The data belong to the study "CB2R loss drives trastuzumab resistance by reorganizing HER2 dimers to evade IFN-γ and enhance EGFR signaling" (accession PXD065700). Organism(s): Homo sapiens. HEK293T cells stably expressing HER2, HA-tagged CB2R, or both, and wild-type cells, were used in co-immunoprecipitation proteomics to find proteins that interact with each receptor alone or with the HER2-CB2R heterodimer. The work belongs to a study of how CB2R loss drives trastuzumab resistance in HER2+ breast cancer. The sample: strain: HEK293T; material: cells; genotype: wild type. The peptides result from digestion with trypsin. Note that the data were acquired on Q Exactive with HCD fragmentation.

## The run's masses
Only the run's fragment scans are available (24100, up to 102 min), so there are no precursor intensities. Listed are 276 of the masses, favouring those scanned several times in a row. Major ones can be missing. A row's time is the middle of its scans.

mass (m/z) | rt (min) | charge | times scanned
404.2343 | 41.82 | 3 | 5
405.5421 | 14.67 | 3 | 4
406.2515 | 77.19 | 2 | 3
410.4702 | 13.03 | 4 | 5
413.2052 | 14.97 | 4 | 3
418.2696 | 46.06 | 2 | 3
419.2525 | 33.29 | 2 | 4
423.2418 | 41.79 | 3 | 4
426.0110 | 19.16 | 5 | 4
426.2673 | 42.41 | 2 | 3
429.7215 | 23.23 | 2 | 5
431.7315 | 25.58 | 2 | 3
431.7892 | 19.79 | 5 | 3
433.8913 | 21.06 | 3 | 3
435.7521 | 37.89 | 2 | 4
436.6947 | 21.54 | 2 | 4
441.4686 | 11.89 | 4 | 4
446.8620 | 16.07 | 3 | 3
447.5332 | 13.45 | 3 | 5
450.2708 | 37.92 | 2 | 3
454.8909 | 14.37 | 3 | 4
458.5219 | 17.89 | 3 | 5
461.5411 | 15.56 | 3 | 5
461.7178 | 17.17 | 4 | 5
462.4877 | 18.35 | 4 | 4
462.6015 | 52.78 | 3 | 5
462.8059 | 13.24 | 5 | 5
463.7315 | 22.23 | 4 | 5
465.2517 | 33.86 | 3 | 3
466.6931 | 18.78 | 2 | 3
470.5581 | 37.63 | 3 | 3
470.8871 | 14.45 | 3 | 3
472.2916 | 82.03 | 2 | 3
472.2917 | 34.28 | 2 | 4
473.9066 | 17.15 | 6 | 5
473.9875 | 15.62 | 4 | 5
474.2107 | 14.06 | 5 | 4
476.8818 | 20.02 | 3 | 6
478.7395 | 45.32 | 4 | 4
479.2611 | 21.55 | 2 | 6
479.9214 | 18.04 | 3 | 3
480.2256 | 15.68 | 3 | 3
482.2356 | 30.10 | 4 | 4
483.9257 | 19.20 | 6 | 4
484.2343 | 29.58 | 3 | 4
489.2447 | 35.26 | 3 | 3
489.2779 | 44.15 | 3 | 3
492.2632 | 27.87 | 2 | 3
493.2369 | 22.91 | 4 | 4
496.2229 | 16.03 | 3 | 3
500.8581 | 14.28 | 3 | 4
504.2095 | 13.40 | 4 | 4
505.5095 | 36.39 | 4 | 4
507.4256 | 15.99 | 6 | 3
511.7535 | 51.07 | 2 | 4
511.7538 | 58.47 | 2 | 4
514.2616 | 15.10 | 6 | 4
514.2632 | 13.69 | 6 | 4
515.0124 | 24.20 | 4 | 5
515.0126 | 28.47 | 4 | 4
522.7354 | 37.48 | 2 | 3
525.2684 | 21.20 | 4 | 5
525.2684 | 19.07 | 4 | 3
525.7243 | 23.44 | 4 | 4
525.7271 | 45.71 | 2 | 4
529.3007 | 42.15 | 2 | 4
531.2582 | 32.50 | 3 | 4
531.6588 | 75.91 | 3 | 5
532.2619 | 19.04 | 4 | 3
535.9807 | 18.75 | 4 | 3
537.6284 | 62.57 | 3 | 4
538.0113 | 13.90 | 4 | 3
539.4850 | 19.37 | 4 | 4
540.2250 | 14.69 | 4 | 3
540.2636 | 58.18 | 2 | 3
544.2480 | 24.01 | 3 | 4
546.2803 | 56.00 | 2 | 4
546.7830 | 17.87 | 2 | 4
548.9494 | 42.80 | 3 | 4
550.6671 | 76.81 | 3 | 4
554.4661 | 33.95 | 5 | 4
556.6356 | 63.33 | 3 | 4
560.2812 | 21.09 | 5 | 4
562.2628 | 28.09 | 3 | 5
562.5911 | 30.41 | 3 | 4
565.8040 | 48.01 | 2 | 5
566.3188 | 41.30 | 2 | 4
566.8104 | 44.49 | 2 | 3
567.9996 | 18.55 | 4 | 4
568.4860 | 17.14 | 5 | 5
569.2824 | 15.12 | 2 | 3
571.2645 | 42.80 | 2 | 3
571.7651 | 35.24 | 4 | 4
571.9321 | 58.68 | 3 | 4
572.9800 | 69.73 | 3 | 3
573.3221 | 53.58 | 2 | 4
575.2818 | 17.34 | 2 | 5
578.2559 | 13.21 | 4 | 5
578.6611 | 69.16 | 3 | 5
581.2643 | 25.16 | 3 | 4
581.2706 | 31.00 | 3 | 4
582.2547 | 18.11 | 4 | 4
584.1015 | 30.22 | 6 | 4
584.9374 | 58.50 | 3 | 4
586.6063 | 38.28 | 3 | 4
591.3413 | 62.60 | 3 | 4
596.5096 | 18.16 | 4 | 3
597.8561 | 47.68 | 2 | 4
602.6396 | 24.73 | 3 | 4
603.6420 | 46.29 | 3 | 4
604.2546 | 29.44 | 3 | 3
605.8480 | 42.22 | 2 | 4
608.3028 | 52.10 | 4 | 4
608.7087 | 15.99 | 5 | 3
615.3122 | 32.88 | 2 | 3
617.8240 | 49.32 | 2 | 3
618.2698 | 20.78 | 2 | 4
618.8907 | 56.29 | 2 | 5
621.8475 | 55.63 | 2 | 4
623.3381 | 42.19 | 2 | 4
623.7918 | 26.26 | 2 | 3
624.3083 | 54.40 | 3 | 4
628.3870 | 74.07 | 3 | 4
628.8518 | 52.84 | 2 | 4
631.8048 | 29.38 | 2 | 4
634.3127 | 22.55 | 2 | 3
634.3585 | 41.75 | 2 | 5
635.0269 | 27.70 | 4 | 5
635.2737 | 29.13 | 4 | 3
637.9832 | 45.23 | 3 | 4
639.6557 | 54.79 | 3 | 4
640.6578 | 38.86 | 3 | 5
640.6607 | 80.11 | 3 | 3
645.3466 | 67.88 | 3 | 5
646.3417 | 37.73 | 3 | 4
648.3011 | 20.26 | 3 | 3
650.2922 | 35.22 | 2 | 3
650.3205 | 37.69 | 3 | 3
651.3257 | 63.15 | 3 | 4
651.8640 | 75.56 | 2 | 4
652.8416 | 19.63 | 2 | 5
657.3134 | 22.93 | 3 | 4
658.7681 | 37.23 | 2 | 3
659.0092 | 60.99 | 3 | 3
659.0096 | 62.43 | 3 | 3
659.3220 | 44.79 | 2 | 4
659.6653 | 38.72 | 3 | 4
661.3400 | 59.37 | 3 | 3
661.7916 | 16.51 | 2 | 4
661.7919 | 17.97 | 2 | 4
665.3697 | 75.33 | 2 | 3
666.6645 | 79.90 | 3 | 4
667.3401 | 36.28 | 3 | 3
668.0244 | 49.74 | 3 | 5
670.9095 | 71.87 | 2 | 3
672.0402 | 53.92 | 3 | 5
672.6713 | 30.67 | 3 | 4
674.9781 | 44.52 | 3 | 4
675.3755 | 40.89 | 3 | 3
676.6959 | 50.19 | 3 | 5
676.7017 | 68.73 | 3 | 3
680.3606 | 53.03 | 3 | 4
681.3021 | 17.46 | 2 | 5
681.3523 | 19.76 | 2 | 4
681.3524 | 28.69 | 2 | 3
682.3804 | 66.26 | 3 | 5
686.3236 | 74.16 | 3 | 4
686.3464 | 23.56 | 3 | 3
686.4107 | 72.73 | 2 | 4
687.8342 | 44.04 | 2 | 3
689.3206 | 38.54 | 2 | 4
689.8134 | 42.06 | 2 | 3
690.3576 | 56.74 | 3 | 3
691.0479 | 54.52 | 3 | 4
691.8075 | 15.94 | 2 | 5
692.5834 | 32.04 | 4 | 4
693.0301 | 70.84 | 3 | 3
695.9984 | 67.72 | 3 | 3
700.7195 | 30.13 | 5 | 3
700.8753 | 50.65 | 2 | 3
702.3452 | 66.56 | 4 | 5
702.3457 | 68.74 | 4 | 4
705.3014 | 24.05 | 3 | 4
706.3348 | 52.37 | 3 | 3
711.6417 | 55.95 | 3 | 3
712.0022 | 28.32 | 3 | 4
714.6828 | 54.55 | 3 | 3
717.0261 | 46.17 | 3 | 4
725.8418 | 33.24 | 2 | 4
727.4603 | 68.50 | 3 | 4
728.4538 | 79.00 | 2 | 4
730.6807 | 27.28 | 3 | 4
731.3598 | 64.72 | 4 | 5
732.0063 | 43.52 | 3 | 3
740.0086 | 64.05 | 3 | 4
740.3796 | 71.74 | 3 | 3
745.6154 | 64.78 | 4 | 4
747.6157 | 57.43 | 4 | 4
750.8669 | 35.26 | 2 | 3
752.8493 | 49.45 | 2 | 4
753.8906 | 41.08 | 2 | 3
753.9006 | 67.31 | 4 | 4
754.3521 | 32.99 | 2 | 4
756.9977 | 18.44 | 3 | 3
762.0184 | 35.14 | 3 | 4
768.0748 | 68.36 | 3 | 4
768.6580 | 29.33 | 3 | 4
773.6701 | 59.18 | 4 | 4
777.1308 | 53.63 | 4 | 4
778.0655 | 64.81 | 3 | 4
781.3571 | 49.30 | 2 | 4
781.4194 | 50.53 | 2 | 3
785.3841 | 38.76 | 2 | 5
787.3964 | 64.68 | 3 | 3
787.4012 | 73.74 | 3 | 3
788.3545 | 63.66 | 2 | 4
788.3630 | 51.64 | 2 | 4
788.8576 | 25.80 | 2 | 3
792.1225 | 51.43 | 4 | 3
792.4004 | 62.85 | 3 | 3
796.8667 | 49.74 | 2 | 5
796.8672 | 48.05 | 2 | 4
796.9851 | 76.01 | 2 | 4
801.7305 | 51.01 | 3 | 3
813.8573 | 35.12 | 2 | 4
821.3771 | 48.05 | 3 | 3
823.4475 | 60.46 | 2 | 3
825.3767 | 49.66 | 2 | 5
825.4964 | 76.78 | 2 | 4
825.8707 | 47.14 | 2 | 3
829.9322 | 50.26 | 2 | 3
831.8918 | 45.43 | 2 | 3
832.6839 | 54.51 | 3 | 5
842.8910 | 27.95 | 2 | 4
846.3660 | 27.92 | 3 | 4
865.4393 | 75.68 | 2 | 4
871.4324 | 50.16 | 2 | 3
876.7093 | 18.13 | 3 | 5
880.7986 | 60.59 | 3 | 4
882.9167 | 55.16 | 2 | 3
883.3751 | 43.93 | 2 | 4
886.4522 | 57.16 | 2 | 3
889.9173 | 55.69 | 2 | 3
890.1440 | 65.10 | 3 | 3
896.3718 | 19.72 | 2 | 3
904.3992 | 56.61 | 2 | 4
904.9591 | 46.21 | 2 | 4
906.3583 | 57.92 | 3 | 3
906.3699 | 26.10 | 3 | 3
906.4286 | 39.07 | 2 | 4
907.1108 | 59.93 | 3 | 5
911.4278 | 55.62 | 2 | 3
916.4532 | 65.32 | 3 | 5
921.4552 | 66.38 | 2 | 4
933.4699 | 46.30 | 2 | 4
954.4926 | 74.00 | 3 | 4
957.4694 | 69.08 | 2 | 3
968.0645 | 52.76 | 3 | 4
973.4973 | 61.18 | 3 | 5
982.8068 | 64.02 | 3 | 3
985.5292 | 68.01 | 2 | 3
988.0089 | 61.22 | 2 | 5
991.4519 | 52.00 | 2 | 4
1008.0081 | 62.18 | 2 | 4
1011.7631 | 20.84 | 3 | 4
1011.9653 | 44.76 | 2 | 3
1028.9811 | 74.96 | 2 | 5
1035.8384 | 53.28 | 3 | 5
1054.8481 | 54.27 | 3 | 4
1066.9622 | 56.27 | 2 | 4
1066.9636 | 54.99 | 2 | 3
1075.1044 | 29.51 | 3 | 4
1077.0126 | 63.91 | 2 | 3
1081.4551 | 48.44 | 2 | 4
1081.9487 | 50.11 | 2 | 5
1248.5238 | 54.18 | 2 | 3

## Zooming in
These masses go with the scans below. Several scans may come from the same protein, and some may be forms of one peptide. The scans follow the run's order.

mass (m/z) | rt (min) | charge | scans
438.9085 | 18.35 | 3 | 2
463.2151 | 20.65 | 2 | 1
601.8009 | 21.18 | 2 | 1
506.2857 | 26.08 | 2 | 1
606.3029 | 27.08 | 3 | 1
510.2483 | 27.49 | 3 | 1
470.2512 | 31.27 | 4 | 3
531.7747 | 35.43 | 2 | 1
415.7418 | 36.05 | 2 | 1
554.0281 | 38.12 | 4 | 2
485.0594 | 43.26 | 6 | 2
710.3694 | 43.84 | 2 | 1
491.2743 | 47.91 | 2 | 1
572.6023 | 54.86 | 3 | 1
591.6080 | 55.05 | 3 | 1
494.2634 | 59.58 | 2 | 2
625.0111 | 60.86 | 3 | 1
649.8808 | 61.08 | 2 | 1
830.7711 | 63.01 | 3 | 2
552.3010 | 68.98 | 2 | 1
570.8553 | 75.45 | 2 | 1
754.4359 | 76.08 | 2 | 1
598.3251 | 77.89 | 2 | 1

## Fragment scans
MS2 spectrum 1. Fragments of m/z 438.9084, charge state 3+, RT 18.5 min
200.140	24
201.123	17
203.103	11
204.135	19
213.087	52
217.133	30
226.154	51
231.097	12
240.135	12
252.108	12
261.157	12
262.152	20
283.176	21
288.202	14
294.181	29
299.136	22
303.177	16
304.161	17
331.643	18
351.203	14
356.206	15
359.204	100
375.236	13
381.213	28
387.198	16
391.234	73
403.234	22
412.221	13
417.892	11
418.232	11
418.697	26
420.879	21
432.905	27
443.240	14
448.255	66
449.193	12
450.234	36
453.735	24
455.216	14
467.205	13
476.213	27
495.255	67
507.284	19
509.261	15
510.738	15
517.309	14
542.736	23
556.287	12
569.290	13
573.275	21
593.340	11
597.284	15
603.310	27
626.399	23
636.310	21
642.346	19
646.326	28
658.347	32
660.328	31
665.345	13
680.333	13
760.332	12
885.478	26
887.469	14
Ions assigned: none made
Top candidate: none found

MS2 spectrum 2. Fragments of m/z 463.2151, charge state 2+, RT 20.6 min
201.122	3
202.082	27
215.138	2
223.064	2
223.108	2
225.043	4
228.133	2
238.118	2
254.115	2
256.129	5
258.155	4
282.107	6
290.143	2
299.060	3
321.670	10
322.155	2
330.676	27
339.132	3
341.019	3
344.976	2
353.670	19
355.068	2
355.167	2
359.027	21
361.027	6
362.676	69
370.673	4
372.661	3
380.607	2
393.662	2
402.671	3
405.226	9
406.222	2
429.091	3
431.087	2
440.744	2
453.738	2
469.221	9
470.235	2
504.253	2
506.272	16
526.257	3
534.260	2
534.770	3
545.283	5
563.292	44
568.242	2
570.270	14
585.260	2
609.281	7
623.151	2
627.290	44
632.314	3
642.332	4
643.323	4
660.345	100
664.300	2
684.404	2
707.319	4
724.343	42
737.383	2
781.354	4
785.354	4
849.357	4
Ions assigned: y2 +M[+15.9949]R = 322.155, y3 +F = 469.221, y4 +T = 570.270, y5 +G = 627.290, y6 +P = 724.343, y6^2+ = 362.676, b2 +SN = 202.082, y2-CH4SO = 258.155, y3-CH4SO = 405.226, y4-CH4SO = 506.272, y5-CH4SO = 563.292, y5-H2O = 609.281, y6-CH4SO = 660.345, y6-NH3 = 707.319, y6-CH4SO^2+ = 330.676, y6-H2O^2+ = 353.670, b3-NH3 = 282.107, b4-NH3 = 339.132, internal PGT-H2O = 238.118, internal PGT = 256.129
Top candidate: SNPGTFM[+15.9949]R
Certainty: 0.99
Close rivals: none found
From: A-kinase anchor protein 8 (AKAP8, O43823)

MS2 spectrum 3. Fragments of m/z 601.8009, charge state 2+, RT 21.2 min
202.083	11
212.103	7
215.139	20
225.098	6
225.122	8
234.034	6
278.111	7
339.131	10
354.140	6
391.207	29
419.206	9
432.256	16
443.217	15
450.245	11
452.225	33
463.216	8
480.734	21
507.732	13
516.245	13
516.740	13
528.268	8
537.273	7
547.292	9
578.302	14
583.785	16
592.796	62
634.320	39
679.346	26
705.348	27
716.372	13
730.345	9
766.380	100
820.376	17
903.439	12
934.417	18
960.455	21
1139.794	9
Ions assigned: y3 +QFR = 450.245, y4 +Q = 578.302, y5 +T = 679.346, y6 +S = 766.380, y7 +H = 903.439, y7^2+ = 452.225, y8 +G = 960.455, y8^2+ = 480.734, y9^2+ +L = 537.273, y7-H2O^2+ = 443.217, y9-H2O^2+ = 528.268, b2-H2O = 225.122, b4-H2O = 419.206, a2 = 215.139, parent-H2O^2+ = 592.796, internal HS = 225.098
Top candidate: ELGHSTQQFR
Certainty: 0.99
Close rivals: none found
From: Breast cancer anti-estrogen resistance protein 1 (BCAR1, P56945)

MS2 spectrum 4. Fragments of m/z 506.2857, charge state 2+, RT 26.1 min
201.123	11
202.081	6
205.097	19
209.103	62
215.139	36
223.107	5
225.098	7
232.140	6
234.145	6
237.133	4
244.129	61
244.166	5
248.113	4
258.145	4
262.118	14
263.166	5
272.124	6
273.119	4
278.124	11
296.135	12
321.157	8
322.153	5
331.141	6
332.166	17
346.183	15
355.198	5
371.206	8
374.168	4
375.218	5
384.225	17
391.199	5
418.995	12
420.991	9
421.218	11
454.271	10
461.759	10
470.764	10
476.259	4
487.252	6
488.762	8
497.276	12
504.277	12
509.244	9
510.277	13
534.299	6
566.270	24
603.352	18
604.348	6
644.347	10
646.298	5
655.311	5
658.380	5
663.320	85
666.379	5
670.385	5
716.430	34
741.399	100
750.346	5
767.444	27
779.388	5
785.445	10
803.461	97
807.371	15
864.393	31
Ions assigned: y4 = 504.277, y6 +LV = 716.430, y7 +S = 803.461, y8^2+ +H = 470.764, b2 +AH = 209.103, b3 +S = 296.135, y2-NH3 = 273.119, y3-NH3 = 374.168, y4-NH3 = 487.252, y4-NH3^2+ = 244.129, y7-H2O = 785.445, y8-H2O^2+ = 461.759, b3-H2O = 278.124, parent-H2O^2+ = 497.276
Top candidate: AHSLVLTDR
Certainty: 0.99
Close rivals: none found
From: RCC1-like G exchanging factor-like protein (RCC1L, Q96I51)

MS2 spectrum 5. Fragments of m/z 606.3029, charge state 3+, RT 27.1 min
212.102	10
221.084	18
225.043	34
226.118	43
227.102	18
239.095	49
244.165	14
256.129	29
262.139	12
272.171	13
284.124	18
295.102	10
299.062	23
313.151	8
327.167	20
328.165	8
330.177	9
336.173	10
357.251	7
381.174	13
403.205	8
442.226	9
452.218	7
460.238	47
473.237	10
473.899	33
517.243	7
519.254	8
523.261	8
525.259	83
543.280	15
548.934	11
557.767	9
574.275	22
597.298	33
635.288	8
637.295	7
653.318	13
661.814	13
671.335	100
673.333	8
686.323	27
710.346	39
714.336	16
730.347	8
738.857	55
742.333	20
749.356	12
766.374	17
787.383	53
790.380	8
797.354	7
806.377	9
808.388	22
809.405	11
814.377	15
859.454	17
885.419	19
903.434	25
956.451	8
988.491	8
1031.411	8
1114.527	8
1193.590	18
Ions assigned: y2 +DK = 262.139, y4 +PT = 460.238, y6 +PN = 671.335, y6^2+ = 336.173, y7 +H = 808.388, y12 = 1193.590, y12^2+ = 597.298, y13^2+ +E = 661.814, y14^2+ +P = 710.346, y15^2+ +G = 738.857, y16^2+ +P = 787.383, y16^3+ = 525.259, y17^3+ +A = 548.934, y4-H2O = 442.226, y6-H2O = 653.318, y6-H2O^2+ = 327.167, y7-H2O = 790.380, y15-NH3^2+ = 730.347, b3-H2O = 226.118, internal PN = 212.102, internal PE = 227.102, internal GPE = 284.124, internal NPT = 313.151, internal PGPE = 381.174
Top candidate: ATAPGPEGGGTLHPNPTDK
Certainty: 0.99
Close rivals: none found
From: Breast cancer anti-estrogen resistance protein 1 (BCAR1, P56945)

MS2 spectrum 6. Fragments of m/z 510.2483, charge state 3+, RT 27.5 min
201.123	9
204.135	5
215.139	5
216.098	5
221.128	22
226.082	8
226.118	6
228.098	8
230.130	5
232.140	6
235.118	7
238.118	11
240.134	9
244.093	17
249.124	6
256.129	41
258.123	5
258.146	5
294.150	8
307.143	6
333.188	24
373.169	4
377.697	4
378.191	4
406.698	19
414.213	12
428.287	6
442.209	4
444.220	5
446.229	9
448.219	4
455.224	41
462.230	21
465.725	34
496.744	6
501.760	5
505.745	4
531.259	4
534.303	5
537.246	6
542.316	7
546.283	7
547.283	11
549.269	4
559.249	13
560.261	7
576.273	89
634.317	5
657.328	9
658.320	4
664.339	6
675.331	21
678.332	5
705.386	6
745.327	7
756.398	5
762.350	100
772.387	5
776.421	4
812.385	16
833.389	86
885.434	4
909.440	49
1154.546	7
Ions assigned: y4 = 546.283, y5 +E = 675.331, y6 +H = 812.385, y6^2+ = 406.698, y7 +P = 909.440, y7^2+ = 455.224, y8^2+ +T = 505.745, y9^2+ +S = 549.269, y10 +G = 1154.546, y11^2+ +L = 634.317, y5-H2O = 657.328, y8-H2O^2+ = 496.744, b3-H2O = 244.093, internal SLG-H2O = 240.134, internal SLG = 258.146
Top candidate: SSSLGSTPHEELER
Certainty: 0.99
Close rivals: none found
From: Eukaryotic translation initiation factor 4E transporter (EIF4ENIF1, Q9NRA8)

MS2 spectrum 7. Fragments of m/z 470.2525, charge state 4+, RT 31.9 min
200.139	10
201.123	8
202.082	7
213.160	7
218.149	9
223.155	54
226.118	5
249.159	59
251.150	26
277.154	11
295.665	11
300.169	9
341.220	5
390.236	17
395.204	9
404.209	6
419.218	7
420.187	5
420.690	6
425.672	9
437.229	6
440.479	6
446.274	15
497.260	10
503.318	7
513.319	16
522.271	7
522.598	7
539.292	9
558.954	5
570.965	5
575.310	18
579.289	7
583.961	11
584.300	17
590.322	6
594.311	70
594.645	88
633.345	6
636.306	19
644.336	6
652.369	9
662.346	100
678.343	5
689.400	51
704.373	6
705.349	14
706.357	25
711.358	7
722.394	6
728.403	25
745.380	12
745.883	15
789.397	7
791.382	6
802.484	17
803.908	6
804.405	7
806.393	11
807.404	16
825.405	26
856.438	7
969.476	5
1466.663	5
Ions assigned: none made
Top candidate: unidentified

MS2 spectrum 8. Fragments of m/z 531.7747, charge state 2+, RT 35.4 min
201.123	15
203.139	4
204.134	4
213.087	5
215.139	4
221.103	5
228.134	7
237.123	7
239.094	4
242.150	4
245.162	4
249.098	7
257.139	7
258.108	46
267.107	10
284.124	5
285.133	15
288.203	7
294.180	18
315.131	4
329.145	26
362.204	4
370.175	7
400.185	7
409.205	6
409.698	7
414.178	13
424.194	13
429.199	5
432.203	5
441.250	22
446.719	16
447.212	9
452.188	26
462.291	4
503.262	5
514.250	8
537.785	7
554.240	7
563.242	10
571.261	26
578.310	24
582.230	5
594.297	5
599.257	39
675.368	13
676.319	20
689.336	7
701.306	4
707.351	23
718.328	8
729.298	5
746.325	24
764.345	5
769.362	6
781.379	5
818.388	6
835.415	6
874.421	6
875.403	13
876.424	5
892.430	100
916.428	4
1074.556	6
Ions assigned: y2 +FK = 294.180, y3 +F = 441.250, y4 +H = 578.310, y5 +E = 707.351, y6 +Q = 835.415, y7 +G = 892.430, y7^2+ = 446.719, y8^2+ +I = 503.262, b3 +GIG = 228.134, b7 = 769.362, b8 +F = 916.428, y5-H2O = 689.336, y6-NH3 = 818.388, y6-H2O^2+ = 409.205, y6-NH3^2+ = 409.698, y7-H2O = 874.421, y7-NH3 = 875.403, internal GQE = 315.131, internal EHF = 414.178, internal HFF = 432.203, internal GQEH = 452.188
Top candidate: GIGQEHFFK
Certainty: 0.99
Close rivals: none found
From: A-kinase anchor protein 8 (AKAP8, O43823)

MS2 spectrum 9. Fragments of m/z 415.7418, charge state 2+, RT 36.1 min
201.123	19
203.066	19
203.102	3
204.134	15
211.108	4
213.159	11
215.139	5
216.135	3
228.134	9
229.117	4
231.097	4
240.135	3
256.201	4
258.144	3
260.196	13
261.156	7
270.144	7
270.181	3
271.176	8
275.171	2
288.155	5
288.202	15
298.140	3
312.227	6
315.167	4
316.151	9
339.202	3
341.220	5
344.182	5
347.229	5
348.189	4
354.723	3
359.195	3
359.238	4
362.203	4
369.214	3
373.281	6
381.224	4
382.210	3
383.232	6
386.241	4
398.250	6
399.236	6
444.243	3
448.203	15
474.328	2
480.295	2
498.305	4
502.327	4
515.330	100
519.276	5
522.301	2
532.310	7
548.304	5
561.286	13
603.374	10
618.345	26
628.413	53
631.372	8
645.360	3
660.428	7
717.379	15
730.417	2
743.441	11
Ions assigned: y2 +LR = 288.202, y4 +VQ = 515.330, y5 +I = 628.413, y6 +D = 743.441, b2 +SD = 203.066, b3 +I = 316.151, y2-NH3 = 271.176, y3-H2O = 398.250, y3-NH3 = 399.236, y4-NH3 = 498.305, b3-H2O = 298.140, a3 = 288.155, internal DI-CO = 201.123, internal IV = 213.159, internal VQ = 228.134, internal DI = 229.117, internal IVQ = 341.220
Top candidate: SDIVQLR
Certainty: 0.95
Close rivals: none found
From: Vigilin (HDLBP, Q00341)

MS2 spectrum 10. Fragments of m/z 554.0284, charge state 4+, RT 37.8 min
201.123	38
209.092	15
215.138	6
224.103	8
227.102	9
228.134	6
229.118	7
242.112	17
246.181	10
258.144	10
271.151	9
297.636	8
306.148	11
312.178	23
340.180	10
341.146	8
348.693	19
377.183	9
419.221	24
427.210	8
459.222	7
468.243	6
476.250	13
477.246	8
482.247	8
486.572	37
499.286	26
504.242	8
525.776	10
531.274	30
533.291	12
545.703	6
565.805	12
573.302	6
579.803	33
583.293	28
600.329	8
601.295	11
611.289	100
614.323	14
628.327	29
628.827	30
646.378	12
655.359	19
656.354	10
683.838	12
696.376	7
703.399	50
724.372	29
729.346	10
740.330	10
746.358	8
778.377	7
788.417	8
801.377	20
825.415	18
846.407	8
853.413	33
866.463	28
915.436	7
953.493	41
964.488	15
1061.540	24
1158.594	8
Ions assigned: none made
Top candidate: unassigned

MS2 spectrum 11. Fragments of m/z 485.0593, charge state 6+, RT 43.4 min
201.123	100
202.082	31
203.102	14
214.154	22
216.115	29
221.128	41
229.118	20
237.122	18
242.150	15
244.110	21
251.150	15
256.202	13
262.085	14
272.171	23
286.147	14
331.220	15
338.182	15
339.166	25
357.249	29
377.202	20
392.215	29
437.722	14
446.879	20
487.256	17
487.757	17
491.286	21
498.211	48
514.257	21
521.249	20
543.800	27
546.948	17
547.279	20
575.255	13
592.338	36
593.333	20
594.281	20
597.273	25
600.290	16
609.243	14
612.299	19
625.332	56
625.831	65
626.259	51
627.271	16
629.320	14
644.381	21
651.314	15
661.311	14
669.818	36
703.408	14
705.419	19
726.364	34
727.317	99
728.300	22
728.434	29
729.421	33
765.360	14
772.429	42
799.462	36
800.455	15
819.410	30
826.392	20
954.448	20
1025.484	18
Ions assigned: y3 +TEK = 377.202, y4 +H = 514.257, y5 +H = 651.314, y6 +N = 765.360, y11^2+ = 669.818, y11^3+ = 446.879, y12^2+ +L = 726.364, y14^2+ +SV = 819.410, b2 +SN = 202.082, y11-NH3^2+ = 661.311
Top candidate: SNWEAGNTFTC[+57.0215]SVLHEGLHNHHTEK
Certainty: 0.90
Close rivals: none found

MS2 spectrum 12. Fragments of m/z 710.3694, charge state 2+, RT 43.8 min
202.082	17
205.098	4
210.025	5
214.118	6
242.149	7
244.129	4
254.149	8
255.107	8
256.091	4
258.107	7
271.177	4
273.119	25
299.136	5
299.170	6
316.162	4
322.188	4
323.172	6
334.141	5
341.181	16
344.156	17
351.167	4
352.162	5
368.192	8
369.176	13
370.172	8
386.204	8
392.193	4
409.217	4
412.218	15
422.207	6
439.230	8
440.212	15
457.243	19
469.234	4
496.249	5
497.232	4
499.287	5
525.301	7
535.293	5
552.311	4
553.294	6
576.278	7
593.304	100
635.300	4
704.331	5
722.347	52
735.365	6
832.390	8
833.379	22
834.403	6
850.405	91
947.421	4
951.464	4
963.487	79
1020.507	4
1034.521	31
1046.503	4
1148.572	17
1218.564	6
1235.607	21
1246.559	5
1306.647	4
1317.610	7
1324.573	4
Ions assigned: y2 +FR = 322.188, y3 +S = 409.217, y4 +S = 496.249, y5 +P = 593.304, y6 +E = 722.347, y7 +Q = 850.405, y8 +L = 963.487, y9 +A = 1034.521, y10 +N = 1148.572, y11 +S = 1235.607, y12 +A = 1306.647, b4 = 386.204, b5 +A = 457.243, y3-NH3 = 392.193, y5-NH3 = 576.278, y6-H2O = 704.331, y7-H2O = 832.390, y7-NH3 = 833.379, y11-NH3 = 1218.564, b3-H2O = 254.149, b4-H2O = 368.192, b4-NH3 = 369.176, b5-H2O = 439.230, b5-NH3 = 440.212, b6-H2O = 552.311, b6-NH3 = 553.294, internal SN = 202.082, internal LQ = 242.149, internal ASN-H2O = 255.107, internal QE = 258.107, internal ASN = 273.119, internal NAL = 299.170, internal ASNA = 344.156
Top candidate: LASNALQEPSSFR
Certainty: 0.99
Close rivals: none found
From: 3'-5' RNA helicase YTHDC2 (YTHDC2, Q9H6S0)

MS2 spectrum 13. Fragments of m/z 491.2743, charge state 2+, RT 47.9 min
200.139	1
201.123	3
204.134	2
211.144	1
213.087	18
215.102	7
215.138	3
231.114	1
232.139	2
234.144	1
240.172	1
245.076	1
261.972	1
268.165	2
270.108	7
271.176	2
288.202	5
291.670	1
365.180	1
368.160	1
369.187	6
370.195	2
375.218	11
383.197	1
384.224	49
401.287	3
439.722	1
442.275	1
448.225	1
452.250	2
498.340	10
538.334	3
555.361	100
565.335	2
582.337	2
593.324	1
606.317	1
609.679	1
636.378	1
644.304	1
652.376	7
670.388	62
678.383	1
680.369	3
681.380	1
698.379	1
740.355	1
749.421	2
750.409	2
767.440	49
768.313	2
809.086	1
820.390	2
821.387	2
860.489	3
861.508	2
Ions assigned: y2 +LR = 288.202, y3 +L = 401.287, y4 +P = 498.340, y5 +G = 555.361, y6 +D = 670.388, y7 +P = 767.440, y7^2+ = 384.224, b2 +DV = 215.102, y2-NH3 = 271.176, y5-NH3 = 538.334, y6-H2O = 652.376, y7-NH3 = 750.409, y7-H2O^2+ = 375.218, internal PL = 211.144, internal PD = 213.087, internal GPL = 268.165, internal PDG = 270.108
Top candidate: DVPDGPLLR
Certainty: 0.99
Close rivals: none found
From: Breast cancer anti-estrogen resistance protein 1 (BCAR1, P56945)

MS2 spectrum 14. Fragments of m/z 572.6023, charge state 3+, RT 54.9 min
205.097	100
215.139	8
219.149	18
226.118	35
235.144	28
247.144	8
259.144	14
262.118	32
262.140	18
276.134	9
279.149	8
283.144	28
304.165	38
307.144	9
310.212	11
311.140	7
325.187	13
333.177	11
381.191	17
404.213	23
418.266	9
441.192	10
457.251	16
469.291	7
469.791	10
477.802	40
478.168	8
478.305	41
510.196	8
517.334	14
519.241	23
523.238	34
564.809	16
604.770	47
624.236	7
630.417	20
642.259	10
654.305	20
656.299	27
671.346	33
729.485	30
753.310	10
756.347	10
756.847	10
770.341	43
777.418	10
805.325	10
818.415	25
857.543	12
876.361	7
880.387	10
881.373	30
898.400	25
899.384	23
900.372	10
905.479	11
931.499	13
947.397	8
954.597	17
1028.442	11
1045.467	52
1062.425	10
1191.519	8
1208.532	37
Ions assigned: y2 +DK = 262.140, y3 +A = 333.177, y4 +A = 404.213, y5 +D = 519.241, y6 +H = 656.299, y7 +N = 770.341, y8 +Q = 898.400, y9 +F = 1045.467, y9^2+ = 523.238, y10 +Y = 1208.532, y10^2+ = 604.770, y11^2+ +V = 654.305, y13^2+ +GF = 756.347, b2 +GF = 205.097, b3 +G = 262.118, y7-NH3 = 753.310, y8-H2O = 880.387, y8-NH3 = 881.373, y8-NH3^2+ = 441.192, y9-NH3 = 1028.442, internal FV-CO = 219.149, internal FV = 247.144, internal FQ = 276.134, internal YF-CO = 283.144, internal GFV = 304.165, internal YF = 311.140, y13^2+ 13C = 756.847
Top candidate: GFGFVYFQNHDAADK
Certainty: 0.99
Close rivals: none found
From: Heterogeneous nuclear ribonucleoprotein A0 (HNRNPA0, Q13151)

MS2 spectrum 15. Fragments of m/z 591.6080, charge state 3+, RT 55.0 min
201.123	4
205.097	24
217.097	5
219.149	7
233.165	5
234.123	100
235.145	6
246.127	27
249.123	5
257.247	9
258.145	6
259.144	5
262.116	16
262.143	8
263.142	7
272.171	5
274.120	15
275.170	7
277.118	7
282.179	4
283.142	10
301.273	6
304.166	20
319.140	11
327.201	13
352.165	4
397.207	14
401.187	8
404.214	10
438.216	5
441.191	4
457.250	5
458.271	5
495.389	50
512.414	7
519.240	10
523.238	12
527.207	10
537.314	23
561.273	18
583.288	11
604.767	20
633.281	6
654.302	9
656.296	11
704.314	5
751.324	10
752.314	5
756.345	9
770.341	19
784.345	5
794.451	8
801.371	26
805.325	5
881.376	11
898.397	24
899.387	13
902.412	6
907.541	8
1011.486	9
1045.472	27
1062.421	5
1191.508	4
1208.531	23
Compared with scan 14, the neutral mass is about 57.02 Da heavier. Recurring here: scan 14's y6, y7, y8, y9, y9^2+, y10, y10^2+ and y11^2+. Moved by the same mass: scan 14's b2 to 262.116, b3 to 319.140.
Ions assigned: y2 +DK = 262.143, y4 +AA = 404.214, y5 +D = 519.240, y6 +H = 656.296, y7 +N = 770.341, y8 +Q = 898.397, y9 +F = 1045.472, y9^2+ = 523.238, y10 +Y = 1208.531, y10^2+ = 604.767, y11^2+ +V = 654.302, b2 +[+57.0215]-GF = 262.116, b3 +G = 319.140, b13^2+ = 756.345, y8-NH3 = 881.376, y8-NH3^2+ = 441.191, y10-NH3 = 1191.508, b14-NH3^2+ = 805.325, a2 = 234.123, internal FG = 205.097, internal GFV = 304.166, internal FGF = 352.165
Top candidate: [+57.0215]-GFGFVYFQNHDAADK
Certainty: 0.60
Close rivals: something else, 0.40
From: Heterogeneous nuclear ribonucleoprotein A0 (HNRNPA0, Q13151), if the peptide is right

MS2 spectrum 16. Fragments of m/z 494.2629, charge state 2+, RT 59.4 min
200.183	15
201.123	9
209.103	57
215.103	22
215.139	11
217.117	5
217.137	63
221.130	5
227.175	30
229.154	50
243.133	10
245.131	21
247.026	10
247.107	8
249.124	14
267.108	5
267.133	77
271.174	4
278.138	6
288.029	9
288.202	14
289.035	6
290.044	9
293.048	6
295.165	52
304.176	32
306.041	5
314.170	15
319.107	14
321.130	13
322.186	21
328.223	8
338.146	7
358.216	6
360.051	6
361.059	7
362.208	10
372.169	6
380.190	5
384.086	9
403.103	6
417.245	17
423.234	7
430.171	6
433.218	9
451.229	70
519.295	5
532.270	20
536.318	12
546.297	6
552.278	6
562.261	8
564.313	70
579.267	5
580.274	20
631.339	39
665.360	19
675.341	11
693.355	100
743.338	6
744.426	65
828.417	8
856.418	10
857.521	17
Ions assigned: y2 +YL = 295.165, b2 +HA = 209.103, b3 +L = 322.186, b4 +E = 451.229, b5 +L = 564.313, b6 +E = 693.355, b7 +Y = 856.418, b3-H2O = 304.176, b4-H2O = 433.218, b5-H2O = 546.297, b6-H2O = 675.341, a4 = 423.234, a5 = 536.318, a6 = 665.360, internal ALE = 314.170
Top candidate: HALELEYL
Certainty: 0.99
Close rivals: none found
From: Protein phosphatase EYA1 (EYA1, Q99502) (or a close relative)

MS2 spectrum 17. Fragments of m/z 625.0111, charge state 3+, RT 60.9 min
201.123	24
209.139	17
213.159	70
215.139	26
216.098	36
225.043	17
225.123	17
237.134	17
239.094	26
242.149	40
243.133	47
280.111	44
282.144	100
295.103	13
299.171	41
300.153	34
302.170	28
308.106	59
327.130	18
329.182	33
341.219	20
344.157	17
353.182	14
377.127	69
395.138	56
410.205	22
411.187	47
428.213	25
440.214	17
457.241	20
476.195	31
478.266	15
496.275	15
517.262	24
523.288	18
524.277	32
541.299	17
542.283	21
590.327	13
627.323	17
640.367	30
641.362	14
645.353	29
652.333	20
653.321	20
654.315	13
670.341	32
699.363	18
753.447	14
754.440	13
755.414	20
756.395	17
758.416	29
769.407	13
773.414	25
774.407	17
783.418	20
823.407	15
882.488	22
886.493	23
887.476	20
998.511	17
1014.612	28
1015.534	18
Ions assigned: none made
Top candidate: not identified

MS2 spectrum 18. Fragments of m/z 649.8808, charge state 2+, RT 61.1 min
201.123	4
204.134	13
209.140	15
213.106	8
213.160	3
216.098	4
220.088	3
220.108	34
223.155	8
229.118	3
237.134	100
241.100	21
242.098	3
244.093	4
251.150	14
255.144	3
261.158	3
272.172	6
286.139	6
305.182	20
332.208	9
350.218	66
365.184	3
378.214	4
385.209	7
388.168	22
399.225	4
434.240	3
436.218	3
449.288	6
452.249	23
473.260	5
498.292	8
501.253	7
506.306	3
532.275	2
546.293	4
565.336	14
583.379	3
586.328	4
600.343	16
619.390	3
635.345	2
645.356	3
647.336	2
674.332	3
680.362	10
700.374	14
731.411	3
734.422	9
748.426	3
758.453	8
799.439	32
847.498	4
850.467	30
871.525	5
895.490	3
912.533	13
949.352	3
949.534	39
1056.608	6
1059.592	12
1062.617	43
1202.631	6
Ions assigned: y2 +GK = 204.134, y3 +T = 305.182, y4 +F = 452.249, y5 +I = 565.336, y6 +D = 680.362, y8 +GI = 850.467, y9 +V = 949.534, y10 +L = 1062.617, y11^2+ +H = 600.343, b2 +VH = 237.134, b3 +L = 350.218, b4 +V = 449.288, b5 +G = 506.306, b6 +I = 619.390, b7 +D = 734.422, b8 +I = 847.498, y4-H2O = 434.240, b3-H2O = 332.208, a2 = 209.140, internal ID-CO = 201.123, internal LV = 213.160, internal HL-CO = 223.155, internal ID = 229.118, internal HL = 251.150, internal IF = 261.158, internal GID = 286.139, internal VGID = 385.209, internal GIDI = 399.225
Top candidate: VHLVGIDIFTGK
Certainty: 0.99
Close rivals: none found
From: Eukaryotic translation initiation factor 5A-1 (EIF5A, P63241) (or a close relative)

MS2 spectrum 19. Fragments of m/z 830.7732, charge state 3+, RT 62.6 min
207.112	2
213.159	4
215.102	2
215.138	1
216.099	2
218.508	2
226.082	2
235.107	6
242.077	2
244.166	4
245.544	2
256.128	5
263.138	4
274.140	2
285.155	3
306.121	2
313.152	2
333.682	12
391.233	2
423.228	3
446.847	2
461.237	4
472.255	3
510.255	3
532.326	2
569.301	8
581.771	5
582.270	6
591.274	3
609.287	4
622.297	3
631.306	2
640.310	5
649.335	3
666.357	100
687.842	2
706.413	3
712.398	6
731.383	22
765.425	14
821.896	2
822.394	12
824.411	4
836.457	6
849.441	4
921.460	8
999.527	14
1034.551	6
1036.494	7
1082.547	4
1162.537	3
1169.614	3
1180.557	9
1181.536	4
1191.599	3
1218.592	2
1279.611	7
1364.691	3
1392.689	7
Ions assigned: y4 = 472.255, y5 +P = 569.301, y5^2+ = 285.155, y6 +P = 666.357, y6^2+ = 333.682, y7 +V = 765.425, y8 +A = 836.457, y9 +Y = 999.527, b2 +VL = 213.159, b7 = 706.413, b11 = 1034.551, b15 = 1392.689, y6-NH3 = 649.335, internal YA-CO = 207.112, internal VD = 215.102, internal YA = 235.107, internal VY = 263.138, internal VPPP = 391.233, internal PPEVAD = 609.287
Top candidate: VLPPEVADGGVVDSGVYAVPPPAER
Certainty: 0.90
Close rivals: none found
From: Breast cancer anti-estrogen resistance protein 1 (BCAR1, P56945)

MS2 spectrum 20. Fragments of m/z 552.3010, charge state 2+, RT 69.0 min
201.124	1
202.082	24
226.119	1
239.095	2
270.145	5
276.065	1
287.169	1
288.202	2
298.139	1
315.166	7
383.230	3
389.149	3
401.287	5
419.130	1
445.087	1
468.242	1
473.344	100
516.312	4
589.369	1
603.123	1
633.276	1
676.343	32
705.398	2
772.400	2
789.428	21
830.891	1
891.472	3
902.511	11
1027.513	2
Ions assigned: y2 +LR = 288.202, y3 +L = 401.287, y4 +D = 516.312, y5 +C[+57.0215] = 676.343, y6 +L = 789.428, y7 +L = 902.511, b2 +SN = 202.082, b3 +L = 315.166, y6-NH3 = 772.400, b3-NH3 = 298.139, a3 = 287.169, internal C[+57.0215]D = 276.065, internal LC[+57.0215]D = 389.149
Top candidate: SNLLC[+57.0215]DLLR
Certainty: 0.99
Close rivals: none found
From: Breast cancer anti-estrogen resistance protein 1 (BCAR1, P56945)

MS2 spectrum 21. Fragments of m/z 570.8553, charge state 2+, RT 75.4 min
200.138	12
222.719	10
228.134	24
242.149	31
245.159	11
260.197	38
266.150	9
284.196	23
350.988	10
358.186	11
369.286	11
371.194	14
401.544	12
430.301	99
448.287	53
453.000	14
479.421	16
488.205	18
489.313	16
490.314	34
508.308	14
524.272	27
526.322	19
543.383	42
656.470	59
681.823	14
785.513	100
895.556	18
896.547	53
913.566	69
Ions assigned: y2 +IK = 260.197, y4 +GL = 430.301, y5 +I = 543.383, y6 +L = 656.470, y7 +E = 785.513, y8 +Q = 913.566, b3 +GGI = 228.134, y8-H2O = 895.556, y8-NH3 = 896.547, y8-H2O^2+ = 448.287, a3 = 200.138, internal IQ = 242.149, internal LIG = 284.196, internal IQE = 371.194
Top candidate: GGIQELIGLIK
Certainty: 0.99
Close rivals: none found
From: Replication factor C subunit 1 (RFC1, P35251)

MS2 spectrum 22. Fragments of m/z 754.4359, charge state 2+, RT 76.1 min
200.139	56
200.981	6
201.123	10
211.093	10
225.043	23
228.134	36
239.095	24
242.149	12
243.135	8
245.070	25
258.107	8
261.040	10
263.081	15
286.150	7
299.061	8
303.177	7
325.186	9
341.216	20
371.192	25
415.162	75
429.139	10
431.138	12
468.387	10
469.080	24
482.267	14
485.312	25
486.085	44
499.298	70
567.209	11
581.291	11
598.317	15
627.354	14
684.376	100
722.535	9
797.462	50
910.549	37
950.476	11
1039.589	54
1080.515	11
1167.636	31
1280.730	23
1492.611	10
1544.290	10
Ions assigned: y2 +QR = 303.177, y4 +PV = 499.298, y5 +Q = 627.354, y6 +G = 684.376, y7 +L = 797.462, y8 +L = 910.549, y9 +E = 1039.589, y10 +Q = 1167.636, y11 +L = 1280.730, b2 +NI = 228.134, b3 +L = 341.216, b5 +QE = 598.317, y2-NH3 = 286.150, y4-NH3 = 482.267, b5-NH3 = 581.291, a2 = 200.139, internal LQ = 242.149, internal EL = 243.135, internal QE = 258.107, internal QPV = 325.186, internal LQE = 371.192
Top candidate: NILQELLGQPVQR
Certainty: 0.99
Close rivals: none found
From: Eukaryotic translation initiation factor 4E transporter (EIF4ENIF1, Q9NRA8)

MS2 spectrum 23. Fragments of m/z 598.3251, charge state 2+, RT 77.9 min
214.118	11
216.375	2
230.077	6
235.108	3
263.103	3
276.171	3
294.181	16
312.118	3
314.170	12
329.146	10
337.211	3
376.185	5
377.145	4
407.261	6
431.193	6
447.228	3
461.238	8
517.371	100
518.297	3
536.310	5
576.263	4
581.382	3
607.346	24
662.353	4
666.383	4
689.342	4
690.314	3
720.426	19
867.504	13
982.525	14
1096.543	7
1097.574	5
Ions assigned: y2 +FK = 294.181, y3 +I = 407.261, y4 +E = 536.310, y5 +A = 607.346, y6 +L = 720.426, y7 +F = 867.504, y8 +D = 982.525, b2 +VN = 214.118, b3 +D = 329.146, y2-H2O = 276.171, y4-H2O = 518.297, b3-NH3 = 312.118, internal LAE = 314.170, internal DFL = 376.185, internal NDF = 377.145, internal FLAE = 461.238
Top candidate: VNDFLAEIFK
Certainty: 0.99
Close rivals: none found
From: Cytoskeleton-associated protein 5 (CKAP5, Q14008)

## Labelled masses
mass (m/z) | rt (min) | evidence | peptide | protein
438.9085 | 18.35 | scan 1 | unlabelled | -
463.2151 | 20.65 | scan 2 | SNPGTFM[+15.9949]R | AKAP8
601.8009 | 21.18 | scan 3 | ELGHSTQQFR | BCAR1
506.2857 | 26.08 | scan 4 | AHSLVLTDR | RCC1L
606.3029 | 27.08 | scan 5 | ATAPGPEGGGTLHPNPTDK | BCAR1
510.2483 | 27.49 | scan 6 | SSSLGSTPHEELER | EIF4ENIF1
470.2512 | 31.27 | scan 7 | unlabelled | -
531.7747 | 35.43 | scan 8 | GIGQEHFFK | AKAP8
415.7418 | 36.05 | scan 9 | SDIVQLR | HDLBP
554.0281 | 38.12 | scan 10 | unlabelled | -
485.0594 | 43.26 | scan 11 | SNWEAGNTFTC[+57.0215]SVLHEGLHNHHTEK | -
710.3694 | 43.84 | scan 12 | LASNALQEPSSFR | YTHDC2
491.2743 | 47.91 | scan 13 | DVPDGPLLR | BCAR1
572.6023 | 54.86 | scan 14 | GFGFVYFQNHDAADK | HNRNPA0
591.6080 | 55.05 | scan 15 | [+57.0215]-GFGFVYFQNHDAADK (uncertain) | HNRNPA0, if the peptide is right
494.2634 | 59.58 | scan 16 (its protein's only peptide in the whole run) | HALELEYL | EYA1 (or a close relative) (rests on one peptide)
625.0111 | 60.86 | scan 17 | unlabelled | -
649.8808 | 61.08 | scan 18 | VHLVGIDIFTGK | EIF5A (or a close relative)
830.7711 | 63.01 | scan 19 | VLPPEVADGGVVDSGVYAVPPPAER | BCAR1
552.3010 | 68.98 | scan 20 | SNLLC[+57.0215]DLLR | BCAR1
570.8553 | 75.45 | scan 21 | GGIQELIGLIK | RFC1
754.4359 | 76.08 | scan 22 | NILQELLGQPVQR | EIF4ENIF1
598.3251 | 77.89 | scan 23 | VNDFLAEIFK | CKAP5

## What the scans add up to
- Scans 2 and 8: 2 peptides of A-kinase anchor protein 8 (AKAP8, O43823). These scans cover residues 199-206 and 466-474 of its 692 residues.
- Scans 3, 5, 13, 19 and 20: 5 peptides of Breast cancer anti-estrogen resistance protein 1 (BCAR1, P56945). These scans cover residues 315-323, 394-418, 610-628, 816-824 and 852-861 of its 870 residues.
- Scans 6 and 22: 2 peptides of Eukaryotic translation initiation factor 4E transporter (EIF4ENIF1, Q9NRA8). These scans cover residues 351-364 and 525-537 of its 985 residues.